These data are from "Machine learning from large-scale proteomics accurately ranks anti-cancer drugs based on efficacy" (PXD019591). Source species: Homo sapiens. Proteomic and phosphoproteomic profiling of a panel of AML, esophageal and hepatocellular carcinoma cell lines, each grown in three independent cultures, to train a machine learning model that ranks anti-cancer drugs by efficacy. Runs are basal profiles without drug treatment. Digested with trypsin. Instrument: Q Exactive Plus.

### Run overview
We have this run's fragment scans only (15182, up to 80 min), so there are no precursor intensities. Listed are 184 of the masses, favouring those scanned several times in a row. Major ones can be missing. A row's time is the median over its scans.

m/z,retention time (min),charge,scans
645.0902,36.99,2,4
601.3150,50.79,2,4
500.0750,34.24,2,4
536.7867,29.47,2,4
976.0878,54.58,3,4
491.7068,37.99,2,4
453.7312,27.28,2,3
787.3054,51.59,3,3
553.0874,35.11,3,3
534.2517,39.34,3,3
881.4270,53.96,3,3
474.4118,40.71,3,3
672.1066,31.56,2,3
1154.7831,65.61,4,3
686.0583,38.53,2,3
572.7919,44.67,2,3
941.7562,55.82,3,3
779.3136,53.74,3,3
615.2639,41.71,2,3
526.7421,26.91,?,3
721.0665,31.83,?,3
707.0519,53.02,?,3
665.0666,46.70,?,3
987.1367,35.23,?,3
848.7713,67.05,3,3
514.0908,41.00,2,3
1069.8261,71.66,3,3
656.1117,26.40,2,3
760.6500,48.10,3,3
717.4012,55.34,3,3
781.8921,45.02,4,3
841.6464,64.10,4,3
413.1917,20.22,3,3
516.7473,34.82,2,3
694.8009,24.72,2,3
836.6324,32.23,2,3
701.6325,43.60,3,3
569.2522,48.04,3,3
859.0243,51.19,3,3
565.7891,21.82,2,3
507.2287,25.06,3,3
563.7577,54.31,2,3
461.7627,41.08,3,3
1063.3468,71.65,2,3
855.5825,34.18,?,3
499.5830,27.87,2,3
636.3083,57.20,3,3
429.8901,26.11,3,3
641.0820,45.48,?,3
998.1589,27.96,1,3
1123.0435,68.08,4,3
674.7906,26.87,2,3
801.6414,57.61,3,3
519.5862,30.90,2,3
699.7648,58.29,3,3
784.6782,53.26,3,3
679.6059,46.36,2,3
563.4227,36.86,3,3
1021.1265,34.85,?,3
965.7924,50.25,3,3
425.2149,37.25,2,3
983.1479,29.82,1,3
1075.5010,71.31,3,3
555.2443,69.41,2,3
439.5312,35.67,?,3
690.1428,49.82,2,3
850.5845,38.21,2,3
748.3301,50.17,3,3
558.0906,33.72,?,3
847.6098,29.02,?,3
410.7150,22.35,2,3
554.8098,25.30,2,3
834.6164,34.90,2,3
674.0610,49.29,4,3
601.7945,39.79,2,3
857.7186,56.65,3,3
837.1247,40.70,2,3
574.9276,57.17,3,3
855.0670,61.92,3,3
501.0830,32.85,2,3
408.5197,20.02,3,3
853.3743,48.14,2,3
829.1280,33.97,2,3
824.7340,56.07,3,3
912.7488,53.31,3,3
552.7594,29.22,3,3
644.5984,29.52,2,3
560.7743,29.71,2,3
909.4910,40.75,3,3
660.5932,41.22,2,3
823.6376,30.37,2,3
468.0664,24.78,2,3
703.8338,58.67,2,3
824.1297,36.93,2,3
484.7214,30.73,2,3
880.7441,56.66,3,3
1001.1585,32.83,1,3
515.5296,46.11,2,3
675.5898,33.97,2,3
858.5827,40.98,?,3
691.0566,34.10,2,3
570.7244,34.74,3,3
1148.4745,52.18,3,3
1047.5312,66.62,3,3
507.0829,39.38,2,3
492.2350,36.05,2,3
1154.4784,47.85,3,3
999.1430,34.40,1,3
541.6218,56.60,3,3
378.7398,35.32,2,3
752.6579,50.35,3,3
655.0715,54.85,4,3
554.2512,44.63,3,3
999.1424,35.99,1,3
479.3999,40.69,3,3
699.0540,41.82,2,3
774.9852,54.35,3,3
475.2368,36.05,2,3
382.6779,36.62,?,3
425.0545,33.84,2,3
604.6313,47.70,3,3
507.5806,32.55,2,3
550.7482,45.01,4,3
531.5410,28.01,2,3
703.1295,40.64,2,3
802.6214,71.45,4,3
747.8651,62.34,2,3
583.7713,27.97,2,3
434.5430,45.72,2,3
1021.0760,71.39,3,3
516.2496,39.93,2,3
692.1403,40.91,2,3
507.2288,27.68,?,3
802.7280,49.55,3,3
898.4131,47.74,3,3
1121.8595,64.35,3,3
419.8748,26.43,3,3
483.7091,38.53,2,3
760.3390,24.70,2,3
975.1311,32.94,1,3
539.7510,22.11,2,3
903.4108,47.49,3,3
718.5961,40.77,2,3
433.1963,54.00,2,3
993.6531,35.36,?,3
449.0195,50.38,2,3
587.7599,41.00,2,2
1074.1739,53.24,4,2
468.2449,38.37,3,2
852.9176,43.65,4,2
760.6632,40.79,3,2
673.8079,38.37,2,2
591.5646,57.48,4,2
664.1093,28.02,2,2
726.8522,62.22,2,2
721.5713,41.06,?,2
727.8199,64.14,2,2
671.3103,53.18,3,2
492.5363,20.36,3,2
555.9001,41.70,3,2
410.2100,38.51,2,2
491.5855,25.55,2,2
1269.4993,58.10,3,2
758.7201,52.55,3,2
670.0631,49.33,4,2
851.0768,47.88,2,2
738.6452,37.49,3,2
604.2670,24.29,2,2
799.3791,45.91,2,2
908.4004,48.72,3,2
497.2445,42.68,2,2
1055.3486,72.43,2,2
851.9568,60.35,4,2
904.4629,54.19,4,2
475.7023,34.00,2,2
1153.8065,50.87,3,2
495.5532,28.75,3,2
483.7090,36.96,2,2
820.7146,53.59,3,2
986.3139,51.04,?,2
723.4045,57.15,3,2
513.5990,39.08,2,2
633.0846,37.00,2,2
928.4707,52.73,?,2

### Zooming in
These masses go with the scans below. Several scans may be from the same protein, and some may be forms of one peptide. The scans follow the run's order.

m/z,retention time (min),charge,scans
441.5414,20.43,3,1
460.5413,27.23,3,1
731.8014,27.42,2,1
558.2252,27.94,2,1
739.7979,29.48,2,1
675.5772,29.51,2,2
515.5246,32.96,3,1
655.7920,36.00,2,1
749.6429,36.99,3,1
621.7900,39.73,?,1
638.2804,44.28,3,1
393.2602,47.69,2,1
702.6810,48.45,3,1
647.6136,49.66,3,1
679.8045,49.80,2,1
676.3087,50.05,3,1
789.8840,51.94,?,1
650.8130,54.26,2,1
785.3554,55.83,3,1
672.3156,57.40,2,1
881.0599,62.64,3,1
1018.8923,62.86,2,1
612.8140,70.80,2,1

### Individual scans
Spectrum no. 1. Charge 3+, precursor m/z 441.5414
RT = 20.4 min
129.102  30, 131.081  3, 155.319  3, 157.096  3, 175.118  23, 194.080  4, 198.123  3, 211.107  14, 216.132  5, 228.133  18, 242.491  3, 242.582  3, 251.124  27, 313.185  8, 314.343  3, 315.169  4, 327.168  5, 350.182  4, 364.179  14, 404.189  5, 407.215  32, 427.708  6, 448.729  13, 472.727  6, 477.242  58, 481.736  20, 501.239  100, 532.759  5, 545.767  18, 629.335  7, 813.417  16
Identified fragments: [(175.12, "y1 +R"), (404.19, "y4 +GGD"), (501.24, "y5 +P"), (251.12, "y5++"), (629.34, "y6 +K"), (315.17, "y6++"), (813.42, "y8 +PS"), (407.22, "y8++"), (228.13, "b2 +VQ"), (448.73, "y9-H3PO4++"), (211.11, "b2-NH3"), (198.12, "int SK-H2O"), (216.13, "int SK"), (313.19, "int PSK")]
Peptide call: VQTT(ph)PSKPGGDR
Chance of being right: 95%
Runners-up: none close
Source protein: Cell division cycle protein 20 homolog (CDC20, Q12834)

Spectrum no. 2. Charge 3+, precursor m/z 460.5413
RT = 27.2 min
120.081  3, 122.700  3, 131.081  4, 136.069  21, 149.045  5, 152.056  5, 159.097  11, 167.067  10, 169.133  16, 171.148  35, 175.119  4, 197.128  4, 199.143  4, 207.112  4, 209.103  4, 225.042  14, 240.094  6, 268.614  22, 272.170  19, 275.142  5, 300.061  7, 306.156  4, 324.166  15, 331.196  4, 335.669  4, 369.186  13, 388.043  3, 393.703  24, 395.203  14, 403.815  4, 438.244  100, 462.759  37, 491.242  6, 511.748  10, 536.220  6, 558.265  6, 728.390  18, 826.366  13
Identified fragments: [(175.12, "y1 +R"), (272.17, "y2 +P"), (536.22, "y4 +PS(ph)"), (268.61, "y4++"), (324.17, "b3 +SVH"), (395.20, "b4 +A"), (558.27, "b5 +Y"), (438.24, "y4-H3PO4"), (306.16, "b3-H2O")]
Peptide call: SVHAYTGQPS(ph)PR
Chance of being right: 99%
Runners-up: none close
Source protein: Mitotic interactor and substrate of PLK1 (MISP, Q8IVT2)

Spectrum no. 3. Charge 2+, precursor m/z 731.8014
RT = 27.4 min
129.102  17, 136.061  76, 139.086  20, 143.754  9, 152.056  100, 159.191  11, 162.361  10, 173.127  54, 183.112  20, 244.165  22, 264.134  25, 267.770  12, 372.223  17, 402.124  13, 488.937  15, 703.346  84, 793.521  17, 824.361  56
Identified fragments: [(244.17, "y2 +PK"), (372.22, "y3 +Q"), (703.35, "y6 +PSM(ox)"), (129.10, "y1-H2O"), (183.11, "b2-H2O"), (173.13, "a2")]
Peptide call: VTSSMSS(ph)PSM(ox)QPK
Chance of being right: 35%
Runners-up: VT(ph)SSMSSPSM(ox)QPK, 25%; VTSSMS(ph)SPSM(ox)QPK, 15%; VTSS(ph)MSSPSM(ox)QPK, 10%; anything else, 15%
The site of the modification is ambiguous.
Source protein: Liprin-alpha-1 (PPFIA1, Q13136)

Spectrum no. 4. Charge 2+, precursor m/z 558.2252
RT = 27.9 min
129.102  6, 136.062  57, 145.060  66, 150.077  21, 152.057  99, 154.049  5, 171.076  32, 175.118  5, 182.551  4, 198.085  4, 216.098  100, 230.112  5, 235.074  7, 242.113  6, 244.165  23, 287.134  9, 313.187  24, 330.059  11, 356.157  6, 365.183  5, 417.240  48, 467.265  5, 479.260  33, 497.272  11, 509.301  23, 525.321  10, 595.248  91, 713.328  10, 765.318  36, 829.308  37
Identified fragments: [(244.17, "y2 +PK"), (595.25, "y5 +PSS(ph)"), (829.31, "y7 +SM(ox)"), (145.06, "b2 +SG"), (216.10, "b3 +A"), (287.13, "b4 +A"), (129.10, "y1-H2O"), (313.19, "y3-H3PO4"), (497.27, "y5-H3PO4"), (765.32, "y7-CH4SO"), (198.09, "b3-H2O"), (356.16, "b5-H2O"), (230.11, "int AAS"), (235.07, "int SM(ox)")]
Peptide call: SGAASM(ox)PSS(ph)PK
Chance of being right: 95%
Runners-up: none close
Source protein: Pleckstrin homology-like domain family B member 2 (PHLDB2, Q86SQ0)

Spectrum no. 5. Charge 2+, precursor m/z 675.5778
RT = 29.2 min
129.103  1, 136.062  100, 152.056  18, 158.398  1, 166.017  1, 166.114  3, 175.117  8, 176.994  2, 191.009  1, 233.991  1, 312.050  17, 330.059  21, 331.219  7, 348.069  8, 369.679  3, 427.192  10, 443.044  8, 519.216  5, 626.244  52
Identified fragments: -
Peptide call: unidentified

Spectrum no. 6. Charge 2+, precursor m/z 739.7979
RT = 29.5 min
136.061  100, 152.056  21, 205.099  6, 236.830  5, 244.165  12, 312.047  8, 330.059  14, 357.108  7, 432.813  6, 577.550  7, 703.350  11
Identified fragments: [(244.17, "y2 +PK"), (703.35, "y6")]
Peptide call: VTSSM(ox)SS(ph)PSM(ox)QPK
Chance of being right: 30%
Runners-up: VTSS(ph)M(ox)SSPSM(ox)QPK, 10%; VTSSM(ox)S(ph)SPSM(ox)QPK, 10%; VTS(ph)SM(ox)SSPSM(ox)QPK, 5%; anything else, 45%
The site of the modification is ambiguous.
Source protein: Liprin-alpha-1 (PPFIA1, Q13136), if the peptide is right

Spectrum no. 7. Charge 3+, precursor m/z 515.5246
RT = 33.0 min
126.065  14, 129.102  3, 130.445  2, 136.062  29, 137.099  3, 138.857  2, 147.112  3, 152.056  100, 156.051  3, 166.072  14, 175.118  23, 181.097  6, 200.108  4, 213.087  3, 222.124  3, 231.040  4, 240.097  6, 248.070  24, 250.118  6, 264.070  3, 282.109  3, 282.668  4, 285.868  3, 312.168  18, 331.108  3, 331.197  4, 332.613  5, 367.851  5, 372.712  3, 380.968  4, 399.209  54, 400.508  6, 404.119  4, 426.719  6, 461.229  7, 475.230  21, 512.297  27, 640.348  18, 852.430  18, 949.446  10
Identified fragments: [(175.12, "y1 +R"), (399.21, "y3 +SH"), (200.11, "y3++"), (512.30, "y4 +I"), (640.35, "y5 +Q"), (852.43, "y7 +PD"), (426.72, "y7++"), (248.07, "b2 +SC(cam)"), (312.17, "y5-NH3++"), (461.23, "y8-H3PO4++"), (331.11, "b3-H3PO4"), (213.09, "int PD")]
Peptide call: SC(cam)T(ph)PS(ph)PDQISHR
Chance of being right: 98%
Runners-up: none close
Source protein: Zinc finger CCCH-type antiviral protein 1 (ZC3HAV1, Q7Z2W4)

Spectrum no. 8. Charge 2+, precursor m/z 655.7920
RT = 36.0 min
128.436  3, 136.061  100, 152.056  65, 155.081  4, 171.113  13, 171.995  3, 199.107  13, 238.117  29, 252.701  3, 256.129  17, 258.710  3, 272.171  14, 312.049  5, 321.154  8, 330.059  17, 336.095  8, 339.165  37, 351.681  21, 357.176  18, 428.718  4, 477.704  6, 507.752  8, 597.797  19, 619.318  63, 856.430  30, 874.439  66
Identified fragments: [(272.17, "y2 +PR"), (619.32, "y5 +PSY"), (477.70, "y8++ +PGT(ph)"), (199.11, "b2 +TP"), (256.13, "b3 +G"), (357.18, "b4 +T"), (351.68, "y6-H3PO4++"), (856.43, "y8-H3PO4"), (428.72, "y8-H3PO4++"), (507.75, "y10-H3PO4++"), (238.12, "b3-H2O"), (339.17, "b4-H2O"), (171.11, "a2"), (155.08, "int PG"), (336.10, "int PGT(ph)")]
Peptide call: TPGTPGT(ph)PSYPR
Chance of being right: 90%
Runners-up: TPGT(ph)PGTPSYPR, 10%
The site of the modification is ambiguous.
Source protein: Microtubule-associated protein 2 (MAP2, P11137)

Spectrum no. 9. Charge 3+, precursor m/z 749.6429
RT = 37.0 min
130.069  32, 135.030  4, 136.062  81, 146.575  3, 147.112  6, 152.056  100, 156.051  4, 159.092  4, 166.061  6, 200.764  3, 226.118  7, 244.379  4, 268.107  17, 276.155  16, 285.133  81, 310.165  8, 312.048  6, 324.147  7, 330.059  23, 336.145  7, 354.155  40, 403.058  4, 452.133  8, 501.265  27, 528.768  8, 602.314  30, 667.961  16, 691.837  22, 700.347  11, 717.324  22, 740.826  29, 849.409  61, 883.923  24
Identified fragments: [(147.11, "y1 +K"), (276.16, "y2 +E"), (501.27, "y4 +PQ"), (602.31, "y5 +T"), (528.77, "y9++"), (285.13, "b2 +FH"), (452.13, "b3 +S(ph)"), (130.07, "y2-NH3++"), (849.41, "y15-H3PO4++"), (354.16, "b3-H3PO4"), (226.12, "int PQ"), (159.09, "immonium W")]
Peptide call: FHS(ph)PSTTWS(ph)PNKDTPQEK
Chance of being right: 70%
Runners-up: FHS(ph)PS(ph)TTWSPNKDTPQEK, 5%; FHS(ph)PSTT(ph)WSPNKDTPQEK, 5%; anything else, 20%
The site of the modification is ambiguous.
Source protein: Protein SCAF11 (SCAF11, Q99590)

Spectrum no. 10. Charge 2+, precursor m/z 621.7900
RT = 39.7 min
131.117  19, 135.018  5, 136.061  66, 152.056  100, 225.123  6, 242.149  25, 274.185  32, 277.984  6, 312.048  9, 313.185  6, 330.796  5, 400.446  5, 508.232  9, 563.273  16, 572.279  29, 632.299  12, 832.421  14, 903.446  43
Identified fragments: [(274.19, "y2 +VR"), (563.27, "y5 +SSD"), (242.15, "b2 +LQ"), (313.19, "b3 +A"), (632.30, "y6-H3PO4"), (832.42, "y8-H3PO4"), (903.45, "y9-H3PO4"), (225.12, "b2-NH3")]
Peptide call: LQASLS(ph)SSDVR
Chance of being right: 60%
Runners-up: LQAS(ph)LSSSDVR, 30%
The site of the modification is ambiguous.
Source protein: Protein Shroom2 (SHROOM2, Q13796)

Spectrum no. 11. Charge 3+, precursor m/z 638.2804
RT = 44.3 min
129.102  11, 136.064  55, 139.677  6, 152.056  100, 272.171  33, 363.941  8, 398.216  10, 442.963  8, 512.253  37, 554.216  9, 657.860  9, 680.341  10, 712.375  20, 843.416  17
Identified fragments: [(272.17, "y2 +PR"), (680.34, "b7"), (843.42, "b8 +Y"), (398.22, "y4-H3PO4"), (512.25, "y5-H3PO4"), (712.38, "y7-H3PO4")]
Peptide call: EALHTAGYEMSLNGS(ph)PR
Chance of being right: 90%
Runners-up: none close
Source protein: Actin-binding LIM protein 3 (ABLIM3, O94929)

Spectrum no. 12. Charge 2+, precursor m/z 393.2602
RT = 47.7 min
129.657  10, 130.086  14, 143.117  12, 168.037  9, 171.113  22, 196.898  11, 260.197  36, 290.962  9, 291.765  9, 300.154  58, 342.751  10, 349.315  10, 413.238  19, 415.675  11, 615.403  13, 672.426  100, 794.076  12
Identified fragments: [(260.20, "y2 +IK"), (615.40, "y5 +IEI"), (672.43, "y6 +G"), (171.11, "b2 +IG"), (413.24, "b4 +IE"), (130.09, "y1-NH3"), (143.12, "a2"), (300.15, "int GIE")]
Peptide call: IGIEIIK
Chance of being right: 80%
Runners-up: anything else, 20%
Source protein: 60 kDa heat shock protein, mitochondrial (HSPD1, P10809), if the peptide is right

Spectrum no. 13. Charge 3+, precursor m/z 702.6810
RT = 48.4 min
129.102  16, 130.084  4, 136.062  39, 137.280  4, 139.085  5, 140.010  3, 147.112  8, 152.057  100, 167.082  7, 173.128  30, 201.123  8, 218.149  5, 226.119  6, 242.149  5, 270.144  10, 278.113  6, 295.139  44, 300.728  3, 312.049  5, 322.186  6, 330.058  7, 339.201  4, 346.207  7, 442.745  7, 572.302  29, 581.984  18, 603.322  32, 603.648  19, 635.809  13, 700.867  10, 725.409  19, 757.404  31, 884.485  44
Identified fragments: [(147.11, "y1 +K"), (218.15, "y2 +A"), (346.21, "y4 +GA"), (572.30, "y6 +PE"), (884.49, "y9 +PSK"), (442.75, "y9++"), (700.87, "y13++"), (757.40, "y14++ +L"), (201.12, "b2 +SL"), (129.10, "y1-H2O"), (130.08, "y1-NH3"), (635.81, "y12-NH3++"), (725.41, "y14-CH4SO++"), (270.14, "b3-H3PO4"), (173.13, "a2"), (339.20, "int PQL")]
Peptide call: SLS(ph)PQLLQQM(ox)PSKPEGAAK
Chance of being right: 95%
Runners-up: none close
Source protein: SH3 and multiple ankyrin repeat domains protein 2 (SHANK2, Q9UPX8)

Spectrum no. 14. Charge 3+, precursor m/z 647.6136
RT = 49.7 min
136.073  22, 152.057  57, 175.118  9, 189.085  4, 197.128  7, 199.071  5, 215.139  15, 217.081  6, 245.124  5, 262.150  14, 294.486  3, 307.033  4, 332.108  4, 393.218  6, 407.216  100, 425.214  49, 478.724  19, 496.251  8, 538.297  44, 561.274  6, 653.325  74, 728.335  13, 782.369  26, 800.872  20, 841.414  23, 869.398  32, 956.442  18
Identified fragments: [(175.12, "y1 +R"), (262.15, "y2 +S"), (425.21, "y3 +Y"), (538.30, "y4 +L"), (653.33, "y5 +D"), (782.37, "y6 +E"), (869.40, "y7 +S"), (245.12, "y2-NH3"), (496.25, "b4-H2O"), (215.14, "a2"), (189.09, "int SE-CO"), (199.07, "int SE-H2O"), (217.08, "int SE"), (332.11, "int DSE")]
Peptide call: ELDRYS(ph)LDSEDLYSR
Chance of being right: 90%
Runners-up: ELDRY(ph)SLDSEDLYSR, 5%
The site of the modification is ambiguous.
Source protein: SH3 and multiple ankyrin repeat domains protein 2 (SHANK2, Q9UPX8)

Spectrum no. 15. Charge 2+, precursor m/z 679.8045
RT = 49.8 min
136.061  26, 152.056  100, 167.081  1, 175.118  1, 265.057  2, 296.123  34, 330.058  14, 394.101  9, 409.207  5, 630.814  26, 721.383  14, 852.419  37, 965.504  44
Identified fragments: [(175.12, "y1 +R"), (721.38, "y7"), (852.42, "y8 +M"), (965.50, "y9 +I"), (265.06, "b2 +S(ph)P"), (394.10, "b3 +E"), (167.08, "b2-H3PO4"), (296.12, "b3-H3PO4"), (409.21, "b4-H3PO4"), (630.81, "precursor-H3PO4++")]
Peptide call: S(ph)PEIMSTISGTR
Chance of being right: 90%
Runners-up: none close
Source protein: SH3 and multiple ankyrin repeat domains protein 2 (SHANK2, Q9UPX8)

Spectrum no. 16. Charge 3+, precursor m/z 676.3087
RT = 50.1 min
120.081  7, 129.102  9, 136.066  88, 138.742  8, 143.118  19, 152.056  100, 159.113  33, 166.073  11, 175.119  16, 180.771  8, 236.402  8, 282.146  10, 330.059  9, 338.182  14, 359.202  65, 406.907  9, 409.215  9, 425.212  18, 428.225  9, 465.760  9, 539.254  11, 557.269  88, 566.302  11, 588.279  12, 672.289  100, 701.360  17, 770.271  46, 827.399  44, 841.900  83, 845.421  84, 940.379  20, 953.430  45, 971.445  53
Identified fragments: [(175.12, "y1 +R"), (359.20, "y3 +PS"), (770.27, "y6 +DES(ph)"), (940.38, "y8 +GL"), (338.18, "b3 +ISH"), (425.21, "b4 +S"), (701.36, "b6 +LY"), (845.42, "b8 +SG"), (428.23, "y4-H3PO4"), (557.27, "y5-H3PO4"), (672.29, "y6-H3PO4"), (971.45, "y9-H3PO4"), (827.40, "b8-H2O")]
Peptide call: ISHSLYSGIEGLDES(ph)PSR
Chance of being right: 98%
Runners-up: none close
Source protein: Partitioning defective 3 homolog (PARD3, Q8TEW0)

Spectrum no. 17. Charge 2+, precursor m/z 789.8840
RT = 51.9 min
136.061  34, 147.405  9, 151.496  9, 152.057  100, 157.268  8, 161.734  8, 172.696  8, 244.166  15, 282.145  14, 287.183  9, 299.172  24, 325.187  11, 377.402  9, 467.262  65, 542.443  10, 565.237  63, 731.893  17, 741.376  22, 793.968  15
Identified fragments: [(244.17, "y2 +PK"), (565.24, "y5 +PGS(ph)"), (299.17, "b3 +QGI"), (467.26, "y5-H3PO4"), (282.15, "b3-NH3")]
Peptide call: QGIAVM(ox)TPTVPGS(ph)PK
Chance of being right: 60%
Runners-up: anything else, 40%
Source protein: SH3 and multiple ankyrin repeat domains protein 2 (SHANK2, Q9UPX8), if the peptide is right

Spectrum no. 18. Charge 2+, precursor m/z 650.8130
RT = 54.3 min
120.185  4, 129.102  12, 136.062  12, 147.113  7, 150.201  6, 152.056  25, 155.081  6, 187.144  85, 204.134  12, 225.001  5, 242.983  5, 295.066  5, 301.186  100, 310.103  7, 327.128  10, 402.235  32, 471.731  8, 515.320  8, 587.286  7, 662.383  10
Identified fragments: [(147.11, "y1 +K"), (204.13, "y2 +G"), (301.19, "y3 +P"), (402.24, "y4 +T"), (515.32, "y5 +L"), (662.38, "y6 +F"), (129.10, "y1-H2O"), (187.14, "a2"), (155.08, "int PG")]
Peptide call: TIS(ph)QEFLTPGK
Chance of being right: 60%
Runners-up: T(ph)ISQEFLTPGK, 40%
The site of the modification is ambiguous.
Source protein: Nexilin (NEXN, Q0ZGT2)

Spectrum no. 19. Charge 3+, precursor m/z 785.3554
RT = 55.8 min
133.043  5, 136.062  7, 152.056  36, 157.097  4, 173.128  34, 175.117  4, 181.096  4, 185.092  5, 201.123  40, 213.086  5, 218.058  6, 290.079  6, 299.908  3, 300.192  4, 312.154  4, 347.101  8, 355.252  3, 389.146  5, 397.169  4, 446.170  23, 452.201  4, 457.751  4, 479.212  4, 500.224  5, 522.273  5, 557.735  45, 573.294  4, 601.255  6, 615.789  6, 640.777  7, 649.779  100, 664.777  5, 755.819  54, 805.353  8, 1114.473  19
Identified fragments: [(175.12, "y1 +R"), (1114.47, "y8"), (557.74, "y8++"), (601.26, "y9++ +S"), (649.78, "y10++ +P"), (755.82, "y12++ +PD"), (805.35, "y13++ +V"), (201.12, "b2 +SL"), (300.19, "b3 +V"), (640.78, "y10-H2O++"), (173.13, "a2"), (157.10, "int VG"), (185.09, "int PS"), (213.09, "int PD"), (218.06, "int GC(cam)"), (290.08, "int C(cam)E"), (312.15, "int VPD"), (347.10, "int GC(cam)E"), (389.15, "int C(cam)EV"), (397.17, "int PDPS"), (446.17, "int VGC(cam)E"), (133.04, "immonium C(cam)")]
Peptide call: SLVGC(cam)EVVPDPSPDHLY(ph)SFR
Chance of being right: 90%
Runners-up: none close
Source protein: Actin filament-associated protein 1-like 2 (AFAP1L2, Q8N4X5)

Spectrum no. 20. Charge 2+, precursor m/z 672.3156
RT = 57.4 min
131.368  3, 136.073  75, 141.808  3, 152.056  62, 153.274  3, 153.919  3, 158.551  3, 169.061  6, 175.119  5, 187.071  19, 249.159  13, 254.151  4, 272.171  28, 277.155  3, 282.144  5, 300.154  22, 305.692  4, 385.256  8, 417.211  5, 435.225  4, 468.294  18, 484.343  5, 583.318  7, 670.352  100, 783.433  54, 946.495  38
Identified fragments: [(175.12, "y1 +R"), (272.17, "y2 +P"), (385.26, "y3 +L"), (187.07, "b2 +EG"), (300.15, "b3 +L"), (468.29, "y4-H3PO4"), (583.32, "y5-H3PO4"), (670.35, "y6-H3PO4"), (783.43, "y7-H3PO4"), (946.50, "y8-H3PO4"), (169.06, "b2-H2O"), (282.14, "b3-H2O"), (249.16, "int LY-CO"), (277.16, "int LY")]
Peptide call: EGLYLSDT(ph)LPR
Chance of being right: 90%
Runners-up: EGLYLS(ph)DTLPR, 5%
The site of the modification is ambiguous.
Source protein: Pleckstrin homology-like domain family B member 2 (PHLDB2, Q86SQ0)

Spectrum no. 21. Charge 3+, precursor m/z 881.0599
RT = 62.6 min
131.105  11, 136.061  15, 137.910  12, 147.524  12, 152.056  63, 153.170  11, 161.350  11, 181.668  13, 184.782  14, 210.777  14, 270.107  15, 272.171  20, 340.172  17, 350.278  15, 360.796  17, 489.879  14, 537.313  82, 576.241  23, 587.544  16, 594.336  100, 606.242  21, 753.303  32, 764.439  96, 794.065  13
Identified fragments: [(272.17, "y2 +PR"), (537.31, "y5 +PPA"), (594.34, "y6 +G"), (764.44, "y8 +GL"), (606.24, "b5"), (753.30, "b6 +F"), (340.17, "b3-H3PO4"), (576.24, "b10-H3PO4++")]
Peptide call: RNS(ph)PAFLS(ph)TDLGDEDVGLGPPAPR
Chance of being right: 50%
Runners-up: RNS(ph)PAFLST(ph)DLGDEDVGLGPPAPR, 40%
The site of the modification is ambiguous.
Source protein: SH3 and multiple ankyrin repeat domains protein 2 (SHANK2, Q9UPX8)

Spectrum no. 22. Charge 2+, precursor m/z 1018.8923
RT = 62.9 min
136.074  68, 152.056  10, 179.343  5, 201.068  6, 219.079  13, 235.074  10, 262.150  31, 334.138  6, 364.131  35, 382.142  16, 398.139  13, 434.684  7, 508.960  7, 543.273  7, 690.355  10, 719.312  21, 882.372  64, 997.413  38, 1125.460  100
Identified fragments: [(262.15, "y2 +SR"), (219.08, "b2 +MS"), (382.14, "b3 +Y"), (719.31, "y6-H3PO4"), (882.37, "y7-H3PO4"), (997.41, "y8-H3PO4"), (1125.46, "y10-H3PO4"), (201.07, "b2-H2O"), (364.13, "b3-H2O"), (136.07, "immonium Y")]
Peptide call: MSYLTAM(ox)GADYLS(ph)C(cam)DSR
Chance of being right: 85%
Runners-up: anything else, 15%
Source protein: Tight junction protein 2 (TJP2, Q9UDY2)

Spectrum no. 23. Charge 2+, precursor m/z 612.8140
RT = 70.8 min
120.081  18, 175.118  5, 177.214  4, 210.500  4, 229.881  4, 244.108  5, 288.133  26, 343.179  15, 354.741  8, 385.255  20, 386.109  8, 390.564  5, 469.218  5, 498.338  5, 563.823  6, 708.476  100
Identified fragments: [(175.12, "y1 +R"), (385.26, "y3 +PI"), (498.34, "y4 +L"), (708.48, "y6 +PL"), (354.74, "y6++"), (386.11, "b3 +FGT(ph)"), (288.13, "b3-H3PO4"), (563.82, "precursor-H3PO4++"), (120.08, "immonium F")]
Peptide call: FGT(ph)MPLLPIR
Chance of being right: 99%
Runners-up: none close
Source protein: Arf-GAP with Rho-GAP domain, ANK repeat and PH domain-containing protein 3 (ARAP3, Q8WWN8)

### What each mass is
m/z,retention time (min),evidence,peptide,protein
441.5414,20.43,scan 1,VQTT(ph)PSKPGGDR,CDC20
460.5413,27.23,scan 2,SVHAYTGQPS(ph)PR,MISP
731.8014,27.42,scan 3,VTSSMSS(ph)PSM(ox)QPK (site uncertain),PPFIA1
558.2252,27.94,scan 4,SGAASM(ox)PSS(ph)PK,PHLDB2
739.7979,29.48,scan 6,VTSSM(ox)SS(ph)PSM(ox)QPK (only a guess),"PPFIA1, if the peptide is right"
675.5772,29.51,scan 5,unassigned,-
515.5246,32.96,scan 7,SC(cam)T(ph)PS(ph)PDQISHR,ZC3HAV1
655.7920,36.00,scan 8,TPGTPGT(ph)PSYPR (site uncertain),MAP2
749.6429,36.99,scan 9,FHS(ph)PSTTWS(ph)PNKDTPQEK (site uncertain),SCAF11
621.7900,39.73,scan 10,LQASLS(ph)SSDVR (site uncertain),SHROOM2
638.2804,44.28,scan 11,EALHTAGYEMSLNGS(ph)PR,ABLIM3
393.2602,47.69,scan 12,IGIEIIK (uncertain),"HSPD1, if the peptide is right"
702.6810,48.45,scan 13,SLS(ph)PQLLQQM(ox)PSKPEGAAK,SHANK2
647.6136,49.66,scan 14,ELDRYS(ph)LDSEDLYSR (site uncertain),SHANK2
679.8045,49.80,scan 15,S(ph)PEIMSTISGTR,SHANK2
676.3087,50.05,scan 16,ISHSLYSGIEGLDES(ph)PSR,PARD3
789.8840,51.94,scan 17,QGIAVM(ox)TPTVPGS(ph)PK (uncertain),"SHANK2, if the peptide is right"
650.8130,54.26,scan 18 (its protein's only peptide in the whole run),TIS(ph)QEFLTPGK (site uncertain),NEXN (rests on one peptide)
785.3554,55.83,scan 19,SLVGC(cam)EVVPDPSPDHLY(ph)SFR,AFAP1L2
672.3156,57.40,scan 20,EGLYLSDT(ph)LPR (site uncertain),PHLDB2
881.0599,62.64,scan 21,RNS(ph)PAFLS(ph)TDLGDEDVGLGPPAPR (site uncertain),SHANK2
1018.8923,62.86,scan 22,MSYLTAM(ox)GADYLS(ph)C(cam)DSR,TJP2
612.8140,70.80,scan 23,FGT(ph)MPLLPIR,ARAP3

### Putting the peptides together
- Scans 4 and 20: 2 peptides of Pleckstrin homology-like domain family B member 2 (PHLDB2, Q86SQ0). These scans cover residues 196-206 and 891-901 of its 1253 residues.
- Scans 13, 14, 15 and 21: 4 peptides of SH3 and multiple ankyrin repeat domains protein 2 (SHANK2, Q9UPX8). These scans cover residues 444-462, 955-969, 1097-1120 and 1661-1672 of its 1849 residues. Scan 17 may belong here too.